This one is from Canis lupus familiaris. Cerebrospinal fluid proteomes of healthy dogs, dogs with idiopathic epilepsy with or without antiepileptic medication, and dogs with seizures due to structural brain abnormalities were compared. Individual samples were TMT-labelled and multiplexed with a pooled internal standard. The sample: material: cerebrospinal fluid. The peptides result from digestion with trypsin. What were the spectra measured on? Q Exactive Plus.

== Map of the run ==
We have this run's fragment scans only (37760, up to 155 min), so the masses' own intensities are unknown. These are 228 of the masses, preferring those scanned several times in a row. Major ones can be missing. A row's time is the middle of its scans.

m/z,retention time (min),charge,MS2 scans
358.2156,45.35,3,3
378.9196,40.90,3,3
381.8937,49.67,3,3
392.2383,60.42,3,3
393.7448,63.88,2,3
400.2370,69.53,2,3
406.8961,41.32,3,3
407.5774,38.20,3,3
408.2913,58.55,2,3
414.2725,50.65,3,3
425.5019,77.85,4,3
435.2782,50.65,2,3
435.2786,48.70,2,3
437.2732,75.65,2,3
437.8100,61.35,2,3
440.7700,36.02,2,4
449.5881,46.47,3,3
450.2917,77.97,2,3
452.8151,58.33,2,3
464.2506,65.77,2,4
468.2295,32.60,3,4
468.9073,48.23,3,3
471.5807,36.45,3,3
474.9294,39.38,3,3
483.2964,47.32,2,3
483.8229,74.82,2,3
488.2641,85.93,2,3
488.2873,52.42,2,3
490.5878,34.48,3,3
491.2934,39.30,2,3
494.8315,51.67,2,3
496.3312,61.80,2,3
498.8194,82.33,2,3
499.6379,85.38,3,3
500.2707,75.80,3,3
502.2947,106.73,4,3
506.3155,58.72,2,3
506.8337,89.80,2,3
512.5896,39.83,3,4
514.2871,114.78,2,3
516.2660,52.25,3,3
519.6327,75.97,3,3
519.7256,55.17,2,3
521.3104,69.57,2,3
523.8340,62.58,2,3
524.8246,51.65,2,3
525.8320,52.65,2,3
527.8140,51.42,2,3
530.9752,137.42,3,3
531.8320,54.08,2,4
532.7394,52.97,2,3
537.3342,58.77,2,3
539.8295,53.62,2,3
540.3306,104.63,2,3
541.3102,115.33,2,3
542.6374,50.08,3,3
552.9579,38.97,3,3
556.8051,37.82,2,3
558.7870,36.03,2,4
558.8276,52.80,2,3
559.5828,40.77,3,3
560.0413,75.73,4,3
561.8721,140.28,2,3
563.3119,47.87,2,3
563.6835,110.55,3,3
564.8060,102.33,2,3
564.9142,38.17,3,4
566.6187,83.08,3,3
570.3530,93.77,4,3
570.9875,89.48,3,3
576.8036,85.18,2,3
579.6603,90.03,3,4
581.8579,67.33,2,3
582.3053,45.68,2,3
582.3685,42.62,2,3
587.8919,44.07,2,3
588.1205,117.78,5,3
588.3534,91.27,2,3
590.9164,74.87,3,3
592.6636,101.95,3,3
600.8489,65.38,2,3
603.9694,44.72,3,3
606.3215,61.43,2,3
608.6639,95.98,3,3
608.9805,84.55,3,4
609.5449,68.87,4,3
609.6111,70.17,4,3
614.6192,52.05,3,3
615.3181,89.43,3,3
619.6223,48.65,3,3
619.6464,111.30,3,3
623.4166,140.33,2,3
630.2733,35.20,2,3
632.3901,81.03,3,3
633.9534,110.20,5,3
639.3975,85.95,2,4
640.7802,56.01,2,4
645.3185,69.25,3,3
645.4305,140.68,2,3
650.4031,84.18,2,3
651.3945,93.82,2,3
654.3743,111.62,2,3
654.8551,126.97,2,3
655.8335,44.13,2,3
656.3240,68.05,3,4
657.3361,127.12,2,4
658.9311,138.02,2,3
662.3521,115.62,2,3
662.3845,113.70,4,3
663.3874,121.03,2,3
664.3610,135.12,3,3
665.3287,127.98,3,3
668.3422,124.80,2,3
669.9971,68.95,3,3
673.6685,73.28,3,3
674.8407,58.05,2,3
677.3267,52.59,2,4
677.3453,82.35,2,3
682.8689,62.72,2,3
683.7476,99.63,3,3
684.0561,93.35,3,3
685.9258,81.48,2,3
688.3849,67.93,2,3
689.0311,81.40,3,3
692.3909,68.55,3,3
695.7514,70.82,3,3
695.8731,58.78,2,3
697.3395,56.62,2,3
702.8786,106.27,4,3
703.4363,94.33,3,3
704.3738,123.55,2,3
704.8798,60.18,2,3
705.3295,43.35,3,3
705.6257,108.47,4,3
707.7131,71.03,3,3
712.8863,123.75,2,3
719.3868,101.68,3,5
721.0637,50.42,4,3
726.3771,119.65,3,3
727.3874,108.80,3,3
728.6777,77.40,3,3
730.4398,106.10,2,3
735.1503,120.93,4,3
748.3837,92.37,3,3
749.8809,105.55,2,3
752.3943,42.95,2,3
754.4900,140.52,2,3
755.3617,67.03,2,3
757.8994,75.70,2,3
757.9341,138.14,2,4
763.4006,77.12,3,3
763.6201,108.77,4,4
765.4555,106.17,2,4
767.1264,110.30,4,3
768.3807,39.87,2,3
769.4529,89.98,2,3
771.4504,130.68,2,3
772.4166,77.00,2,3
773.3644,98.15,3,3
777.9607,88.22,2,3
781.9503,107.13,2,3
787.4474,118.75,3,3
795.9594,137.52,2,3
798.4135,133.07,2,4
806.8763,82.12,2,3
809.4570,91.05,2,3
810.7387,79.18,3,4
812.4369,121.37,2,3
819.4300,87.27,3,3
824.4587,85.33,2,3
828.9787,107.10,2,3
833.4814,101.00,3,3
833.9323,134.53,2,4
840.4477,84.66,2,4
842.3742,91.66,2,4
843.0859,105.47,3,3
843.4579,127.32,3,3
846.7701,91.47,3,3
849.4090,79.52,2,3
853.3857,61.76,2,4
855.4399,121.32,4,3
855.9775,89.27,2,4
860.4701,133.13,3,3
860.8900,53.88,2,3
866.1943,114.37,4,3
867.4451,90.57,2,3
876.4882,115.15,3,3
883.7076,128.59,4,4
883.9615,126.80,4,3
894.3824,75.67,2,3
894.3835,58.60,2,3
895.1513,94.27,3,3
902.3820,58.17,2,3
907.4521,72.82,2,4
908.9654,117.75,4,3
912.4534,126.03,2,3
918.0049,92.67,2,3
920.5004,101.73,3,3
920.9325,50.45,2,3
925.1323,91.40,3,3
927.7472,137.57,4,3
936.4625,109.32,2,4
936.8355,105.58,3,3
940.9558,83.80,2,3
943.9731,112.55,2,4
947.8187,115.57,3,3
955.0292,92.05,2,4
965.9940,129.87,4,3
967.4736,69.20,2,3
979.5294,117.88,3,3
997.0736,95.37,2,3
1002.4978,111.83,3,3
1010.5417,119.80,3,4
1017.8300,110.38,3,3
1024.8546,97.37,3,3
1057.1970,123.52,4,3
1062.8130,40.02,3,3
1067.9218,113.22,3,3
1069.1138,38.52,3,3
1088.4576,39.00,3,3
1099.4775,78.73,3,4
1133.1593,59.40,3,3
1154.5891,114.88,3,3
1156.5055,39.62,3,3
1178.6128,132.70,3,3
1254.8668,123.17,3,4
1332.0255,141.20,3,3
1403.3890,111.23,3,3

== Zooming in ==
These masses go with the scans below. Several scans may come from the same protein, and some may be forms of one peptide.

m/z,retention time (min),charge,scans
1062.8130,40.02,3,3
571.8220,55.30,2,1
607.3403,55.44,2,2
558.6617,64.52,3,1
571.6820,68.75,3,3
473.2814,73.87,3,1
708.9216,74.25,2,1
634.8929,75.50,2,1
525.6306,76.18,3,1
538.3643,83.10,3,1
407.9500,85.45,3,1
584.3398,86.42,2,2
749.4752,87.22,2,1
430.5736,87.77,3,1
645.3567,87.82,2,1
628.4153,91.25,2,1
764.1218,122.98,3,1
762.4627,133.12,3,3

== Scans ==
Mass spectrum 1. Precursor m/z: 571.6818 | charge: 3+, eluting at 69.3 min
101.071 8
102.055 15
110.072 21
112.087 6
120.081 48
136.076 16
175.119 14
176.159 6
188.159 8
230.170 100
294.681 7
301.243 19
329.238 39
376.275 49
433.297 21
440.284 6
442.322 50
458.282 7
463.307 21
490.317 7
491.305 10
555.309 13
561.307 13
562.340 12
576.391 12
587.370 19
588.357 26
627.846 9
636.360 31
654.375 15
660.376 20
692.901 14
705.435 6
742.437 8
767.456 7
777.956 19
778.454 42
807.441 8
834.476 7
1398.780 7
Hits: unidentified

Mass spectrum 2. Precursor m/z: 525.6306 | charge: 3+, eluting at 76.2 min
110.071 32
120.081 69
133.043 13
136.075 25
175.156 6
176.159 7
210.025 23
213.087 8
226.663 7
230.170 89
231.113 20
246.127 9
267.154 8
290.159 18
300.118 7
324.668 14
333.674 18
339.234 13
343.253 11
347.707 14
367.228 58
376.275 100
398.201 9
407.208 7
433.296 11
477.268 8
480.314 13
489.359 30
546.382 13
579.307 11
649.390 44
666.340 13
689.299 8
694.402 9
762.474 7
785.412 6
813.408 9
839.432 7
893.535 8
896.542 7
Hits: {"[TMT6plex]-HPN[Deamidated]SFIC[Carbamidomethyl]LK[TMT6plex]": "98%"}
From: Mimecan (OGN, A0A8P0S8G7)
Peaks accounted for:
110.071 32 immonium H
120.081 69 immonium F
133.043 13 immonium C(cam)
136.075 25 unassigned
175.156 6 unassigned
176.159 7 unassigned
210.025 23 unassigned
213.087 8 int(PN[Deamidated])
226.663 7 unassigned
230.170 89 intact tag
231.113 20 unassigned
246.127 9 unassigned
267.154 8 unassigned
290.159 18 b3(2+)
300.118 7 int(PN[Deamidated]S)
324.668 14 b4-H2O(2+)
333.674 18 b4(2+)
339.234 13 a1
343.253 11 unassigned
347.707 14 unassigned
367.228 58 b1
376.275 100 y1
398.201 9 b5-H2O(2+)
407.208 7 b5(2+)
433.296 11 unassigned
477.268 8 unassigned
480.314 13 unassigned
489.359 30 y2
546.382 13 unassigned
579.307 11 b3
649.390 44 y3
666.340 13 b4
689.299 8 unassigned
694.402 9 unassigned
762.474 7 y4
785.412 6 a5
813.408 9 b5
839.432 7 unassigned
893.535 8 unassigned
896.542 7 unassigned

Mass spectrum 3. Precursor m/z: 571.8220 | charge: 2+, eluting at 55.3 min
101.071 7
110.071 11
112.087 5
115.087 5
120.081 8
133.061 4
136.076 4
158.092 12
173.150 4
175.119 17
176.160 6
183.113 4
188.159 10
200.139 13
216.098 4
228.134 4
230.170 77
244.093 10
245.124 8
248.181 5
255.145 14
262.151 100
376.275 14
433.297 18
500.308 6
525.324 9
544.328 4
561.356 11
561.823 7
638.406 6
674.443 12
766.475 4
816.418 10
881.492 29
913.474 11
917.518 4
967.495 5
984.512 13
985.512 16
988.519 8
Hits: {"[TMT6plex]-PPTLQDSR": "99%"}
From: Mimecan (OGN, A0A8P0S8G7)
Peaks accounted for:
101.071 7 immonium Q
110.071 11 unassigned
112.087 5 immonium R-NH3
115.087 5 unassigned
120.081 8 unassigned
133.061 4 unassigned
136.076 4 unassigned
158.092 12 y1-NH3
173.150 4 unassigned
175.119 17 y1
176.160 6 unassigned
183.113 4 unassigned
188.159 10 unassigned
200.139 13 unassigned
216.098 4 unassigned
228.134 4 unassigned
230.170 77 intact tag
244.093 10 unassigned
245.124 8 y2-NH3
248.181 5 unassigned
255.145 14 unassigned
262.151 100 y2
376.275 14 unassigned
433.297 18 unassigned
500.308 6 unassigned
525.324 9 b3
544.328 4 unassigned
561.356 11 unassigned
561.823 7 unassigned
638.406 6 b4
674.443 12 unassigned
766.475 4 unassigned
816.418 10 y7
881.492 29 b6
913.474 11 unassigned
917.518 4 unassigned
967.495 5 unassigned
984.512 13 unassigned
985.512 16 unassigned
988.519 8 unassigned

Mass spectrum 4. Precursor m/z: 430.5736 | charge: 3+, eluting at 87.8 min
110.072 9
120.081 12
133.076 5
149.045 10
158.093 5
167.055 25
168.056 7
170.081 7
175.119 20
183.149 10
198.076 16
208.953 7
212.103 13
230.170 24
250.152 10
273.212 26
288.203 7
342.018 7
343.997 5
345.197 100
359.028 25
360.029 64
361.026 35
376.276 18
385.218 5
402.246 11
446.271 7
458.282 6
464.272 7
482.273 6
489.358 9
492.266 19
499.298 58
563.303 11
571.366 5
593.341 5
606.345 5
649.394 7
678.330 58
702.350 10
Hits: {"[TMT6plex]-DFADIPNLR": "99%"}
From: Mimecan (OGN, A0A8P0S8G7)
Peaks accounted for:
110.072 9 unassigned
120.081 12 immonium F
133.076 5 unassigned
149.045 10 unassigned
158.093 5 y1-NH3
167.055 25 unassigned
168.056 7 unassigned
170.081 7 unassigned
175.119 20 y1
183.149 10 unassigned
198.076 16 unassigned
208.953 7 unassigned
212.103 13 int(PN)
230.170 24 intact tag
250.152 10 y4(2+)
273.212 26 unassigned
288.203 7 y2
342.018 7 unassigned
343.997 5 unassigned
345.197 100 b1
359.028 25 unassigned
360.029 64 unassigned
361.026 35 unassigned
376.276 18 unassigned
385.218 5 y3-NH3
402.246 11 y3
446.271 7 unassigned
458.282 6 unassigned
464.272 7 a2
482.273 6 y4-NH3
489.358 9 unassigned
492.266 19 b2
499.298 58 y4
563.303 11 b3
571.366 5 unassigned
593.341 5 unassigned
606.345 5 unassigned
649.394 7 unassigned
678.330 58 b4
702.350 10 unassigned

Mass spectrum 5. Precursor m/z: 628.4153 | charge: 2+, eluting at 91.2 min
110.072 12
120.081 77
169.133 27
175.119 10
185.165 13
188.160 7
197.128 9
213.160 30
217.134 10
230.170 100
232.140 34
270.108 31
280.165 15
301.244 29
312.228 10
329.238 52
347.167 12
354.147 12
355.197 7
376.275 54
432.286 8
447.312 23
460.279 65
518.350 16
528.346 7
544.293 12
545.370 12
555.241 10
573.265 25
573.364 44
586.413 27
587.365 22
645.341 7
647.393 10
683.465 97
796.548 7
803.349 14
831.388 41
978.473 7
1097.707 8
Hits: {"[TMT6plex]-VMLPPLK[TMT6plex]": "98%"}
From: Mimecan (OGN, A0A8P0S8G7)
Peaks accounted for:
110.072 12 unassigned
120.081 77 unassigned
169.133 27 unassigned
175.119 10 unassigned
185.165 13 unassigned
188.160 7 unassigned
197.128 9 unassigned
213.160 30 unassigned
217.134 10 unassigned
230.170 100 intact tag
232.140 34 unassigned
270.108 31 unassigned
280.165 15 unassigned
301.244 29 a1
312.228 10 unassigned
329.238 52 b1
347.167 12 unassigned
354.147 12 unassigned
355.197 7 unassigned
376.275 54 y1
432.286 8 a2
447.312 23 unassigned
460.279 65 b2
518.350 16 unassigned
528.346 7 unassigned
544.293 12 unassigned
545.370 12 a3
555.241 10 unassigned
573.265 25 unassigned
573.364 44 b3
586.413 27 y3
587.365 22 unassigned
645.341 7 unassigned
647.393 10 unassigned
683.465 97 y4
796.548 7 y5
803.349 14 unassigned
831.388 41 unassigned
978.473 7 unassigned
1097.707 8 unassigned

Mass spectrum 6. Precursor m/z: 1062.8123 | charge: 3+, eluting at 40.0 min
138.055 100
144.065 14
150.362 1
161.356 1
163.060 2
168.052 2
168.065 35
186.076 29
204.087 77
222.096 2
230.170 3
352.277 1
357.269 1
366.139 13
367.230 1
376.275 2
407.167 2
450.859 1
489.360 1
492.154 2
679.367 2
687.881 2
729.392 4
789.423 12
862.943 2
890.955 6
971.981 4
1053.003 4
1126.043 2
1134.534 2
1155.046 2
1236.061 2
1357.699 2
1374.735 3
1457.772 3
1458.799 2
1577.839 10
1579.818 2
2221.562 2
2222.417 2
Hits: not identified

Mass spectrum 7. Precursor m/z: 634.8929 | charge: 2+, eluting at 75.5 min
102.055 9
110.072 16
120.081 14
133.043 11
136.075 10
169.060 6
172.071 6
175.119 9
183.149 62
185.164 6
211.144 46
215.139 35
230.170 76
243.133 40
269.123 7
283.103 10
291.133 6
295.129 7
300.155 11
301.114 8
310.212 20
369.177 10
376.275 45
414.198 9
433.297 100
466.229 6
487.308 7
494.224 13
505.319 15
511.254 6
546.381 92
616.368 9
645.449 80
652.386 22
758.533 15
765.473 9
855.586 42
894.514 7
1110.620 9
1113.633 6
Hits: {"LEGNPIVLGK[TMT6plex]": "99%"}
From: Mimecan (OGN, A0A8P0S8G7)
Peaks accounted for:
102.055 9 immonium E
110.072 16 unassigned
120.081 14 unassigned
133.043 11 unassigned
136.075 10 unassigned
169.060 6 unassigned
172.071 6 int(GN)
175.119 9 unassigned
183.149 62 int(PI-CO)
185.164 6 unassigned
211.144 46 int(PI)
215.139 35 a2
230.170 76 intact tag
243.133 40 b2
269.123 7 int(GNP)
283.103 10 int(EGN-H2O)
291.133 6 unassigned
295.129 7 unassigned
300.155 11 b3
301.114 8 int(EGN)
310.212 20 int(PIV)
369.177 10 unassigned
376.275 45 y1
414.198 9 b4
433.297 100 y2
466.229 6 unassigned
487.308 7 unassigned
494.224 13 b5-NH3
505.319 15 y8-NH3(2+)
511.254 6 b5
546.381 92 y3
616.368 9 unassigned
645.449 80 y4
652.386 22 unassigned
758.533 15 y5
765.473 9 unassigned
855.586 42 y6
894.514 7 unassigned
1110.620 9 unassigned
1113.633 6 unassigned

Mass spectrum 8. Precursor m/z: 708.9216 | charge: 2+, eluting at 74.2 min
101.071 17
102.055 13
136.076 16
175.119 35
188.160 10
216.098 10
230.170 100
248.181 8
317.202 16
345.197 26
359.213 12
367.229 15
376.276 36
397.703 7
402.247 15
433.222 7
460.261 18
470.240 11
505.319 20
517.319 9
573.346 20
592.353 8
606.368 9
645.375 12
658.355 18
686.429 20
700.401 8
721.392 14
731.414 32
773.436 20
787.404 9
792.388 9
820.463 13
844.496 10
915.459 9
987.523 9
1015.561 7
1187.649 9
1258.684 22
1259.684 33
Hits: {"[TMT6plex]-ETILPEEK[TMT6plex]": "99%"}
From: Mimecan (OGN, A0A8P0S8G7)
Peaks accounted for:
101.071 17 unassigned
102.055 13 immonium E
136.076 16 unassigned
175.119 35 unassigned
188.160 10 unassigned
216.098 10 unassigned
230.170 100 intact tag
248.181 8 unassigned
317.202 16 unassigned
345.197 26 unassigned
359.213 12 b1
367.229 15 unassigned
376.276 36 y1
397.703 7 unassigned
402.247 15 unassigned
433.222 7 unassigned
460.261 18 b2
470.240 11 unassigned
505.319 20 y2
517.319 9 unassigned
573.346 20 b3
592.353 8 unassigned
606.368 9 unassigned
645.375 12 unassigned
658.355 18 unassigned
686.429 20 b4
700.401 8 unassigned
721.392 14 unassigned
731.414 32 y4
773.436 20 unassigned
787.404 9 unassigned
792.388 9 unassigned
820.463 13 unassigned
844.496 10 y5
915.459 9 unassigned
987.523 9 unassigned
1015.561 7 unassigned
1187.649 9 unassigned
1258.684 22 unassigned
1259.684 33 unassigned

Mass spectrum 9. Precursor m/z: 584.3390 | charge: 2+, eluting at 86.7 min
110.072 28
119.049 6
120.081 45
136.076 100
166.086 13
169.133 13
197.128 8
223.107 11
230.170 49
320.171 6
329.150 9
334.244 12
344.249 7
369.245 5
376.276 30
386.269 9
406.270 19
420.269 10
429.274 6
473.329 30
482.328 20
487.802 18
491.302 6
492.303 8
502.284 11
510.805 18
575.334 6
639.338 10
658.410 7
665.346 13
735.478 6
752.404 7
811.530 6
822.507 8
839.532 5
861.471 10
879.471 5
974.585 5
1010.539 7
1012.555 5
Hits: {"[TMT6plex]-RLPVGSYF": "90%"}
From: Mimecan (OGN, A0A8P0S8G7)
Peaks accounted for:
110.072 28 unassigned
119.049 6 unassigned
120.081 45 immonium F
136.076 100 immonium Y
166.086 13 y1
169.133 13 unassigned
197.128 8 unassigned
223.107 11 unassigned
230.170 49 intact tag
320.171 6 unassigned
329.150 9 y2
334.244 12 unassigned
344.249 7 unassigned
369.245 5 unassigned
376.276 30 unassigned
386.269 9 b1
406.270 19 unassigned
420.269 10 b6(2+)
429.274 6 unassigned
473.329 30 unassigned
482.328 20 b2-NH3
487.802 18 unassigned
491.302 6 unassigned
492.303 8 unassigned
502.284 11 unassigned
510.805 18 unassigned
575.334 6 prec-H2O(2+)
639.338 10 unassigned
658.410 7 unassigned
665.346 13 unassigned
735.478 6 b5-NH3
752.404 7 unassigned
811.530 6 a6
822.507 8 b6-NH3
839.532 5 b6
861.471 10 unassigned
879.471 5 unassigned
974.585 5 unassigned
1010.539 7 unassigned
1012.555 5 unassigned

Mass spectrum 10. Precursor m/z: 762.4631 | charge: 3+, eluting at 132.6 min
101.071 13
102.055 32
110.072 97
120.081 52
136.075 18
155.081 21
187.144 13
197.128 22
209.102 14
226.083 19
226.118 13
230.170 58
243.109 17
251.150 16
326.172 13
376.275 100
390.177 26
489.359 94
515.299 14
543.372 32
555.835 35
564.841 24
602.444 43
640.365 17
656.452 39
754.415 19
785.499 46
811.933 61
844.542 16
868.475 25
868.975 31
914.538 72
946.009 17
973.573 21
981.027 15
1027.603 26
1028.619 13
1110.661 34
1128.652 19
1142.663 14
Hits: {"[TMT6plex]-LSLLEELTLAENQLLK[TMT6plex]": "99%"}
From: Mimecan (OGN, A0A8P0S8G7)
Peaks accounted for:
101.071 13 immonium Q
102.055 32 immonium E
110.072 97 unassigned
120.081 52 unassigned
136.075 18 unassigned
155.081 21 unassigned
187.144 13 unassigned
197.128 22 unassigned
209.102 14 unassigned
226.083 19 unassigned
226.118 13 unassigned
230.170 58 intact tag
243.109 17 int(NQ)
251.150 16 unassigned
326.172 13 unassigned
376.275 100 y1
390.177 26 unassigned
489.359 94 y2
515.299 14 unassigned
543.372 32 b3
555.835 35 unassigned
564.841 24 unassigned
602.444 43 y3
640.365 17 unassigned
656.452 39 b4
754.415 19 unassigned
785.499 46 b5
811.933 61 unassigned
844.542 16 y5
868.475 25 unassigned
868.975 31 unassigned
914.538 72 b6
946.009 17 unassigned
973.573 21 unassigned
981.027 15 unassigned
1027.603 26 y7-NH3
1028.619 13 unassigned
1110.661 34 b8-H2O
1128.652 19 unassigned
1142.663 14 unassigned

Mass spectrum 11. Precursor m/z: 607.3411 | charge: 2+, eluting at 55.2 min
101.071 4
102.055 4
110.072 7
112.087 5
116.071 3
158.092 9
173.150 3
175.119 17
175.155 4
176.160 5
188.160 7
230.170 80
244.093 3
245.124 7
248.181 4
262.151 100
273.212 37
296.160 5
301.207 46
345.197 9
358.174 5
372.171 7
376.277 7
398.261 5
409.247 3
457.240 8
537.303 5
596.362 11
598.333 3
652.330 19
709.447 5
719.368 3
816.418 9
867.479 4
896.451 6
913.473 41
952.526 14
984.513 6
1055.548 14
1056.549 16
Compared with scan 3, the neutral mass is about 71.04 Da heavier. The peaks in common include that scan's y1, y2 and y7. Shifted by that mass: that scan's b3 to 596.362 (b4 here), b4 to 709.447 (b5 here), b6 to 952.526 (b7 here).
Hits: {"[TMT6plex]-APPTLQDSR": "99%"}
From: Mimecan (OGN, A0A8P0S8G7)
Peaks accounted for:
101.071 4 immonium Q
102.055 4 unassigned
110.072 7 unassigned
112.087 5 immonium R-NH3
116.071 3 unassigned
158.092 9 y1-NH3
173.150 3 unassigned
175.119 17 y1
175.155 4 unassigned
176.160 5 unassigned
188.160 7 unassigned
230.170 80 intact tag
244.093 3 int(QD)
245.124 7 y2-NH3
248.181 4 unassigned
262.151 100 y2
273.212 37 a1
296.160 5 int(PPT)
301.207 46 b1
345.197 9 unassigned
358.174 5 unassigned
372.171 7 unassigned
376.277 7 unassigned
398.261 5 b2
409.247 3 int(PPTL)
457.240 8 y8(2+)
537.303 5 int(PPTLQ)
596.362 11 b4
598.333 3 prec-H2O(2+)
652.330 19 int(PPTLQD)
709.447 5 b5
719.368 3 y6
816.418 9 y7
867.479 4 unassigned
896.451 6 y8-NH3
913.473 41 y8
952.526 14 b7
984.513 6 unassigned
1055.548 14 unassigned
1056.549 16 unassigned

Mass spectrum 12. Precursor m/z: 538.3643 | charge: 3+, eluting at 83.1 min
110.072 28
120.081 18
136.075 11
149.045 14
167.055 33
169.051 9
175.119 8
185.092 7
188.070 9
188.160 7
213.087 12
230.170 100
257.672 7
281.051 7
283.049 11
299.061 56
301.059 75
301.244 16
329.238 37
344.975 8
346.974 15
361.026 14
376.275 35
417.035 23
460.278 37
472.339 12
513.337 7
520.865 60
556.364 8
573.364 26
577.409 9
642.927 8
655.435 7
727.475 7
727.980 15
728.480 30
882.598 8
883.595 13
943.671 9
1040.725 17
Relative to scan 5, this peptide measures about 357.26 Da heavier. Recurring here: that scan's b1, b2, b3 and y1. Shifted by that mass: that scan's y3 to 943.671 (y4 here), y4 to 1040.725 (y5 here).
Hits: {"[TMT6plex]-VMLPPLK[TMT6plex]K[TMT6plex]": "99%"}
From: Mimecan (OGN, A0A8P0S8G7)
Peaks accounted for:
110.072 28 unassigned
120.081 18 unassigned
136.075 11 unassigned
149.045 14 unassigned
167.055 33 unassigned
169.051 9 unassigned
175.119 8 unassigned
185.092 7 unassigned
188.070 9 unassigned
188.160 7 unassigned
213.087 12 unassigned
230.170 100 intact tag
257.672 7 unassigned
281.051 7 unassigned
283.049 11 unassigned
299.061 56 unassigned
301.059 75 unassigned
301.244 16 a1
329.238 37 b1
344.975 8 unassigned
346.974 15 unassigned
361.026 14 unassigned
376.275 35 y1
417.035 23 unassigned
460.278 37 b2
472.339 12 y4(2+)
513.337 7 unassigned
520.865 60 y5(2+)
556.364 8 unassigned
573.364 26 b3
577.409 9 y6(2+)
642.927 8 y7(2+)
655.435 7 unassigned
727.475 7 unassigned
727.980 15 unassigned
728.480 30 unassigned
882.598 8 unassigned
883.595 13 unassigned
943.671 9 y4
1040.725 17 y5

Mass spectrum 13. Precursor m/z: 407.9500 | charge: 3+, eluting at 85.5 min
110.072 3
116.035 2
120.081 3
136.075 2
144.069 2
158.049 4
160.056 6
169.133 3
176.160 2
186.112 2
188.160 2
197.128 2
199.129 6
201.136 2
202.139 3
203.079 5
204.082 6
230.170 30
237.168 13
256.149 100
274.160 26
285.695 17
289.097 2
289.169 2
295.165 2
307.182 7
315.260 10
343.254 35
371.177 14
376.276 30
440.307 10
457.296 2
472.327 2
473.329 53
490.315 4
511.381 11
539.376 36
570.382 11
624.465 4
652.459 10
Hits: {"[TMT6plex]-LPVLPPK[TMT6plex]": "99%"}
From: Mimecan (OGN, A0A8P0S8G7)
Peaks accounted for:
110.072 3 unassigned
116.035 2 unassigned
120.081 3 unassigned
136.075 2 unassigned
144.069 2 unassigned
158.049 4 unassigned
160.056 6 unassigned
169.133 3 int(PV-CO)
176.160 2 unassigned
186.112 2 unassigned
188.160 2 unassigned
197.128 2 int(PV)
199.129 6 unassigned
201.136 2 unassigned
202.139 3 unassigned
203.079 5 unassigned
204.082 6 unassigned
230.170 30 intact tag
237.168 13 y2(2+)
256.149 100 unassigned
274.160 26 unassigned
285.695 17 y3(2+)
289.097 2 unassigned
289.169 2 unassigned
295.165 2 unassigned
307.182 7 unassigned
315.260 10 a1
343.254 35 b1
371.177 14 unassigned
376.276 30 y1
440.307 10 b2
457.296 2 unassigned
472.327 2 unassigned
473.329 53 y2
490.315 4 unassigned
511.381 11 a3
539.376 36 b3
570.382 11 y3
624.465 4 a4
652.459 10 b4

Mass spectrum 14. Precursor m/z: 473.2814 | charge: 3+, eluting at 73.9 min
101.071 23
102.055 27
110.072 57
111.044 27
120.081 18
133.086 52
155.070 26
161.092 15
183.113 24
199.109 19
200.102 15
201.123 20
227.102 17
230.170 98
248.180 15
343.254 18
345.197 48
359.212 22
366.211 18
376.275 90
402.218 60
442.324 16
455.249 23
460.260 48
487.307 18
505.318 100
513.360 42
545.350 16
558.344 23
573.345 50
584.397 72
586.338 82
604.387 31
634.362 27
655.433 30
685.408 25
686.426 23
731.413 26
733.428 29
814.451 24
Hits: {"[TMT6plex]-ETILPEEK[TMT6plex] picked at isotope +1": "90%"}
From: Mimecan (OGN, A0A8P0S8G7)
Peaks accounted for:
101.071 23 unassigned
102.055 27 immonium E
110.072 57 unassigned
111.044 27 unassigned
120.081 18 unassigned
133.086 52 unassigned
155.070 26 unassigned
161.092 15 unassigned
183.113 24 unassigned
199.109 19 unassigned
200.102 15 unassigned
201.123 20 unassigned
227.102 17 unassigned
230.170 98 intact tag
248.180 15 unassigned
343.254 18 unassigned
345.197 48 unassigned
359.212 22 b1
366.211 18 y4(2+)
376.275 90 y1
402.218 60 unassigned
442.324 16 unassigned
455.249 23 unassigned
460.260 48 b2
487.307 18 y2-H2O
505.318 100 y2
513.360 42 unassigned
545.350 16 a3
558.344 23 unassigned
573.345 50 b3
584.397 72 unassigned
586.338 82 unassigned
604.387 31 unassigned
634.362 27 y3
655.433 30 unassigned
685.408 25 unassigned
686.426 23 b4
731.413 26 y4
733.428 29 unassigned
814.451 24 unassigned

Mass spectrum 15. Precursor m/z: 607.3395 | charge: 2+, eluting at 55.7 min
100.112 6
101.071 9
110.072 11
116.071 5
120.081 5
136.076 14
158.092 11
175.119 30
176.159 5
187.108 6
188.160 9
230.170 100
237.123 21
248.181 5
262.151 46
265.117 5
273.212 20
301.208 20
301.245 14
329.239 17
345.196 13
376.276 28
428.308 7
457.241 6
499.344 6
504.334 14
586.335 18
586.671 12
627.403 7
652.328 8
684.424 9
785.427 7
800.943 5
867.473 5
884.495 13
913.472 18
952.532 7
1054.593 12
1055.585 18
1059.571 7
Hits: {"[TMT6plex]-APPTLQDSR": "50%"}
From: Mimecan (OGN, A0A8P0S8G7), if the peptide is right
Peaks accounted for:
100.112 6 unassigned
101.071 9 immonium Q
110.072 11 unassigned
116.071 5 unassigned
120.081 5 unassigned
136.076 14 unassigned
158.092 11 y1-NH3
175.119 30 y1
176.159 5 unassigned
187.108 6 unassigned
188.160 9 unassigned
230.170 100 intact tag
237.123 21 unassigned
248.181 5 unassigned
262.151 46 y2
265.117 5 unassigned
273.212 20 a1
301.208 20 b1
301.245 14 unassigned
329.239 17 unassigned
345.196 13 unassigned
376.276 28 unassigned
428.308 7 unassigned
457.241 6 y8(2+)
499.344 6 unassigned
504.334 14 unassigned
586.335 18 unassigned
586.671 12 unassigned
627.403 7 unassigned
652.328 8 int(PPTLQD)
684.424 9 unassigned
785.427 7 unassigned
800.943 5 unassigned
867.473 5 unassigned
884.495 13 unassigned
913.472 18 y8
952.532 7 b7
1054.593 12 unassigned
1055.585 18 unassigned
1059.571 7 unassigned

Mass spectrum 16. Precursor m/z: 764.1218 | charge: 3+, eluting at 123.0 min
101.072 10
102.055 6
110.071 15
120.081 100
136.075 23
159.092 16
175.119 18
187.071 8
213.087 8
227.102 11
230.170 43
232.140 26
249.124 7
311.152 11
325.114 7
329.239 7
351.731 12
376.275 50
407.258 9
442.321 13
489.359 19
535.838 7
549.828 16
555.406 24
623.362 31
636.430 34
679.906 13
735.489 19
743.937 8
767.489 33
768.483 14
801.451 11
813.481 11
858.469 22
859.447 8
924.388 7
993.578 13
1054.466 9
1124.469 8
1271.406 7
Hits: {"[TMT6plex]-VLLPDPEFTSNLVFLK[TMT6plex]": "98%"}
From: Neogenin (NEO1, A0A8C0RKS0)
Peaks accounted for:
101.072 10 unassigned
102.055 6 immonium E
110.071 15 unassigned
120.081 100 immonium F
136.075 23 unassigned
159.092 16 unassigned
175.119 18 unassigned
187.071 8 unassigned
213.087 8 int(PD)
227.102 11 int(PE)
230.170 43 intact tag
232.140 26 unassigned
249.124 7 int(FT)
311.152 11 unassigned
325.114 7 unassigned
329.239 7 b1
351.731 12 unassigned
376.275 50 y1
407.258 9 unassigned
442.321 13 b2
489.359 19 y2
535.838 7 unassigned
549.828 16 unassigned
555.406 24 b3
623.362 31 unassigned
636.430 34 y3
679.906 13 unassigned
735.489 19 y4
743.937 8 unassigned
767.489 33 b5
768.483 14 unassigned
801.451 11 unassigned
813.481 11 unassigned
858.469 22 unassigned
859.447 8 unassigned
924.388 7 unassigned
993.578 13 b7
1054.466 9 unassigned
1124.469 8 unassigned
1271.406 7 unassigned

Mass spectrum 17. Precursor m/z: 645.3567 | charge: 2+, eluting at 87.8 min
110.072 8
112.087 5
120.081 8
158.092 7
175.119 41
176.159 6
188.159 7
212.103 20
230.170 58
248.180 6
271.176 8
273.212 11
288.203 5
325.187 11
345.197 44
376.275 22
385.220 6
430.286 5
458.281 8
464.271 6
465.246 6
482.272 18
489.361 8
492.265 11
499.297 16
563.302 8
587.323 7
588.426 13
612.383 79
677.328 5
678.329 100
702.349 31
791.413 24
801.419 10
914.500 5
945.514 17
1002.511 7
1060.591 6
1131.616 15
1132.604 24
Same neutral mass as scan 4, in a different charge state and at about the same time. The peaks in common include that scan's b1, b2, b3, b4, y1, y2 and y4.
Hits: {"[TMT6plex]-DFADIPNLR": "99%"}
From: Mimecan (OGN, A0A8P0S8G7)
Peaks accounted for:
110.072 8 unassigned
112.087 5 immonium R-NH3
120.081 8 immonium F
158.092 7 y1-NH3
175.119 41 y1
176.159 6 unassigned
188.159 7 unassigned
212.103 20 int(PN)
230.170 58 intact tag
248.180 6 unassigned
271.176 8 y2-NH3
273.212 11 unassigned
288.203 5 y2
325.187 11 int(IPN)
345.197 44 b1
376.275 22 unassigned
385.220 6 y3-NH3
430.286 5 unassigned
458.281 8 unassigned
464.271 6 a2
465.246 6 unassigned
482.272 18 y4-NH3
489.361 8 unassigned
492.265 11 b2
499.297 16 y4
563.302 8 b3
587.323 7 unassigned
588.426 13 unassigned
612.383 79 y5
677.328 5 unassigned
678.329 100 b4
702.349 31 unassigned
791.413 24 b5
801.419 10 unassigned
914.500 5 unassigned
945.514 17 y8
1002.511 7 b7
1060.591 6 unassigned
1131.616 15 unassigned
1132.604 24 unassigned
Probably mixed in: [TMT6plex]-DLEDVLK[TMT6plex], 2+, precursor 645.39. Ions: y1 (376.275), b2 (458.281), y2 (489.361), b3 (587.323), y3 (588.426), b4 (702.349), b5 (801.419), b6 (914.500)

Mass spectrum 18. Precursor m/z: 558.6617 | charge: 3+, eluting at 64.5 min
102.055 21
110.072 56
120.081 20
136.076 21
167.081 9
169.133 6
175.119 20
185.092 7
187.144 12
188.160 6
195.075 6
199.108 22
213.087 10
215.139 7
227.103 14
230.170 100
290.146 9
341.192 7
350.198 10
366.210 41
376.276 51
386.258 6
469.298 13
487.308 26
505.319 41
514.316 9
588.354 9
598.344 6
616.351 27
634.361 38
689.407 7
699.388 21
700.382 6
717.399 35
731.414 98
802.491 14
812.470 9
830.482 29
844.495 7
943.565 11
Against scan 8, the neutral mass is about 257.13 Da heavier. The peaks in common include that scan's y1, y2, y4 and y5. Moved by the same mass: scan 8's b1 to 616.351 (b3 here), b2 to 717.399 (b4 here), b3 to 830.482 (b5 here), b4 to 943.565 (b6 here).
Hits: {"EK[TMT6plex]ETILPEEK[TMT6plex]": "99%"}
From: Mimecan (OGN, A0A8P0S8G7)
Peaks accounted for:
102.055 21 a1
110.072 56 unassigned
120.081 20 unassigned
136.076 21 unassigned
167.081 9 unassigned
169.133 6 unassigned
175.119 20 unassigned
185.092 7 unassigned
187.144 12 int(TI-CO)
188.160 6 unassigned
195.075 6 unassigned
199.108 22 int(PE-CO)
213.087 10 unassigned
215.139 7 int(TI)
227.103 14 int(PE)
230.170 100 intact tag
290.146 9 unassigned
341.192 7 unassigned
350.198 10 b4-H2O(2+)
366.210 41 y4(2+)
376.276 51 y1
386.258 6 unassigned
469.298 13 b2-H2O
487.308 26 b2
505.319 41 y2
514.316 9 unassigned
588.354 9 a3
598.344 6 b3-H2O
616.351 27 b3
634.361 38 y3
689.407 7 a4
699.388 21 b4-H2O
700.382 6 unassigned
717.399 35 b4
731.414 98 y4
802.491 14 a5
812.470 9 b5-H2O
830.482 29 b5
844.495 7 y5
943.565 11 b6

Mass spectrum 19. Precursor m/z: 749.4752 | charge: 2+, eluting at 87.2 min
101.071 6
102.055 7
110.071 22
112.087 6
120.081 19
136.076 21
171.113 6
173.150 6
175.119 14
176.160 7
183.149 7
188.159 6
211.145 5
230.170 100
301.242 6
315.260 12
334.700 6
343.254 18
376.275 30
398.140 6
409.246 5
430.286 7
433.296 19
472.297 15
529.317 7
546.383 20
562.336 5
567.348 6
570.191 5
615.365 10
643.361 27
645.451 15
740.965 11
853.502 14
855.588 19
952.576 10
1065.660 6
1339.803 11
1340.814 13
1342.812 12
Compared with scan 7, this peptide measures about 229.16 Da heavier. Shared peaks include that scan's y1, y2, y3, y4 and y6. Moved by the same mass: scan 7's b2 to 472.297, b3 to 529.317, b4 to 643.361.
Hits: {"[TMT6plex]-LEGNPIVLGK[TMT6plex]": "99%"}
From: Mimecan (OGN, A0A8P0S8G7)
Peaks accounted for:
101.071 6 unassigned
102.055 7 immonium E
110.071 22 unassigned
112.087 6 unassigned
120.081 19 unassigned
136.076 21 unassigned
171.113 6 int(LG)
173.150 6 unassigned
175.119 14 unassigned
176.160 7 unassigned
183.149 7 int(PI-CO)
188.159 6 unassigned
211.145 5 int(PI)
230.170 100 intact tag
301.242 6 unassigned
315.260 12 a1
334.700 6 unassigned
343.254 18 b1
376.275 30 y1
398.140 6 unassigned
409.246 5 unassigned
430.286 7 unassigned
433.296 19 y2
472.297 15 b2
529.317 7 b3
546.383 20 y3
562.336 5 unassigned
567.348 6 unassigned
570.191 5 unassigned
615.365 10 a4
643.361 27 b4
645.451 15 y4
740.965 11 prec-NH3(2+)
853.502 14 b6
855.588 19 y6
952.576 10 b7
1065.660 6 b8
1339.803 11 unassigned
1340.814 13 unassigned
1342.812 12 unassigned

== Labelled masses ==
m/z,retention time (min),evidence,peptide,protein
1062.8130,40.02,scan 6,not assigned,-
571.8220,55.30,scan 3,[TMT6plex]-PPTLQDSR,OGN
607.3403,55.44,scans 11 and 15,[TMT6plex]-APPTLQDSR,OGN
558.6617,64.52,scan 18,EK[TMT6plex]ETILPEEK[TMT6plex],OGN
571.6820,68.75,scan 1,not assigned,-
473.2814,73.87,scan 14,[TMT6plex]-ETILPEEK[TMT6plex] picked at isotope +1,OGN
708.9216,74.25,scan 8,[TMT6plex]-ETILPEEK[TMT6plex],OGN
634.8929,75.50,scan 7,LEGNPIVLGK[TMT6plex],OGN
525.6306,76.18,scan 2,[TMT6plex]-HPN[Deamidated]SFIC[Carbamidomethyl]LK[TMT6plex],OGN
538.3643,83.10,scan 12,[TMT6plex]-VMLPPLK[TMT6plex]K[TMT6plex],OGN
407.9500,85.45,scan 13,[TMT6plex]-LPVLPPK[TMT6plex],OGN
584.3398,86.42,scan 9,[TMT6plex]-RLPVGSYF,OGN
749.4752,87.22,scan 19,[TMT6plex]-LEGNPIVLGK[TMT6plex],OGN
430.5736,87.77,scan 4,[TMT6plex]-DFADIPNLR,OGN
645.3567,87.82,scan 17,[TMT6plex]-DFADIPNLR,OGN
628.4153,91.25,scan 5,[TMT6plex]-VMLPPLK[TMT6plex],OGN
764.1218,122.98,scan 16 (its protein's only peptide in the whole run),[TMT6plex]-VLLPDPEFTSNLVFLK[TMT6plex],NEO1 (rests on one peptide)
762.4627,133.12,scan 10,[TMT6plex]-LSLLEELTLAENQLLK[TMT6plex],OGN

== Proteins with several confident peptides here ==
- Scans 2, 3, 4, 5, 7, 8, 9, 10, 11, 12, 13, 14, 17, 18 and 19: 12 peptides of Mimecan (OGN, A0A8P0S8G7). These scans cover residues 84-92, 123-132, 142-149, 201-209, 229-251 and 335-361 of its 361 residues. Scan 15 may belong here too.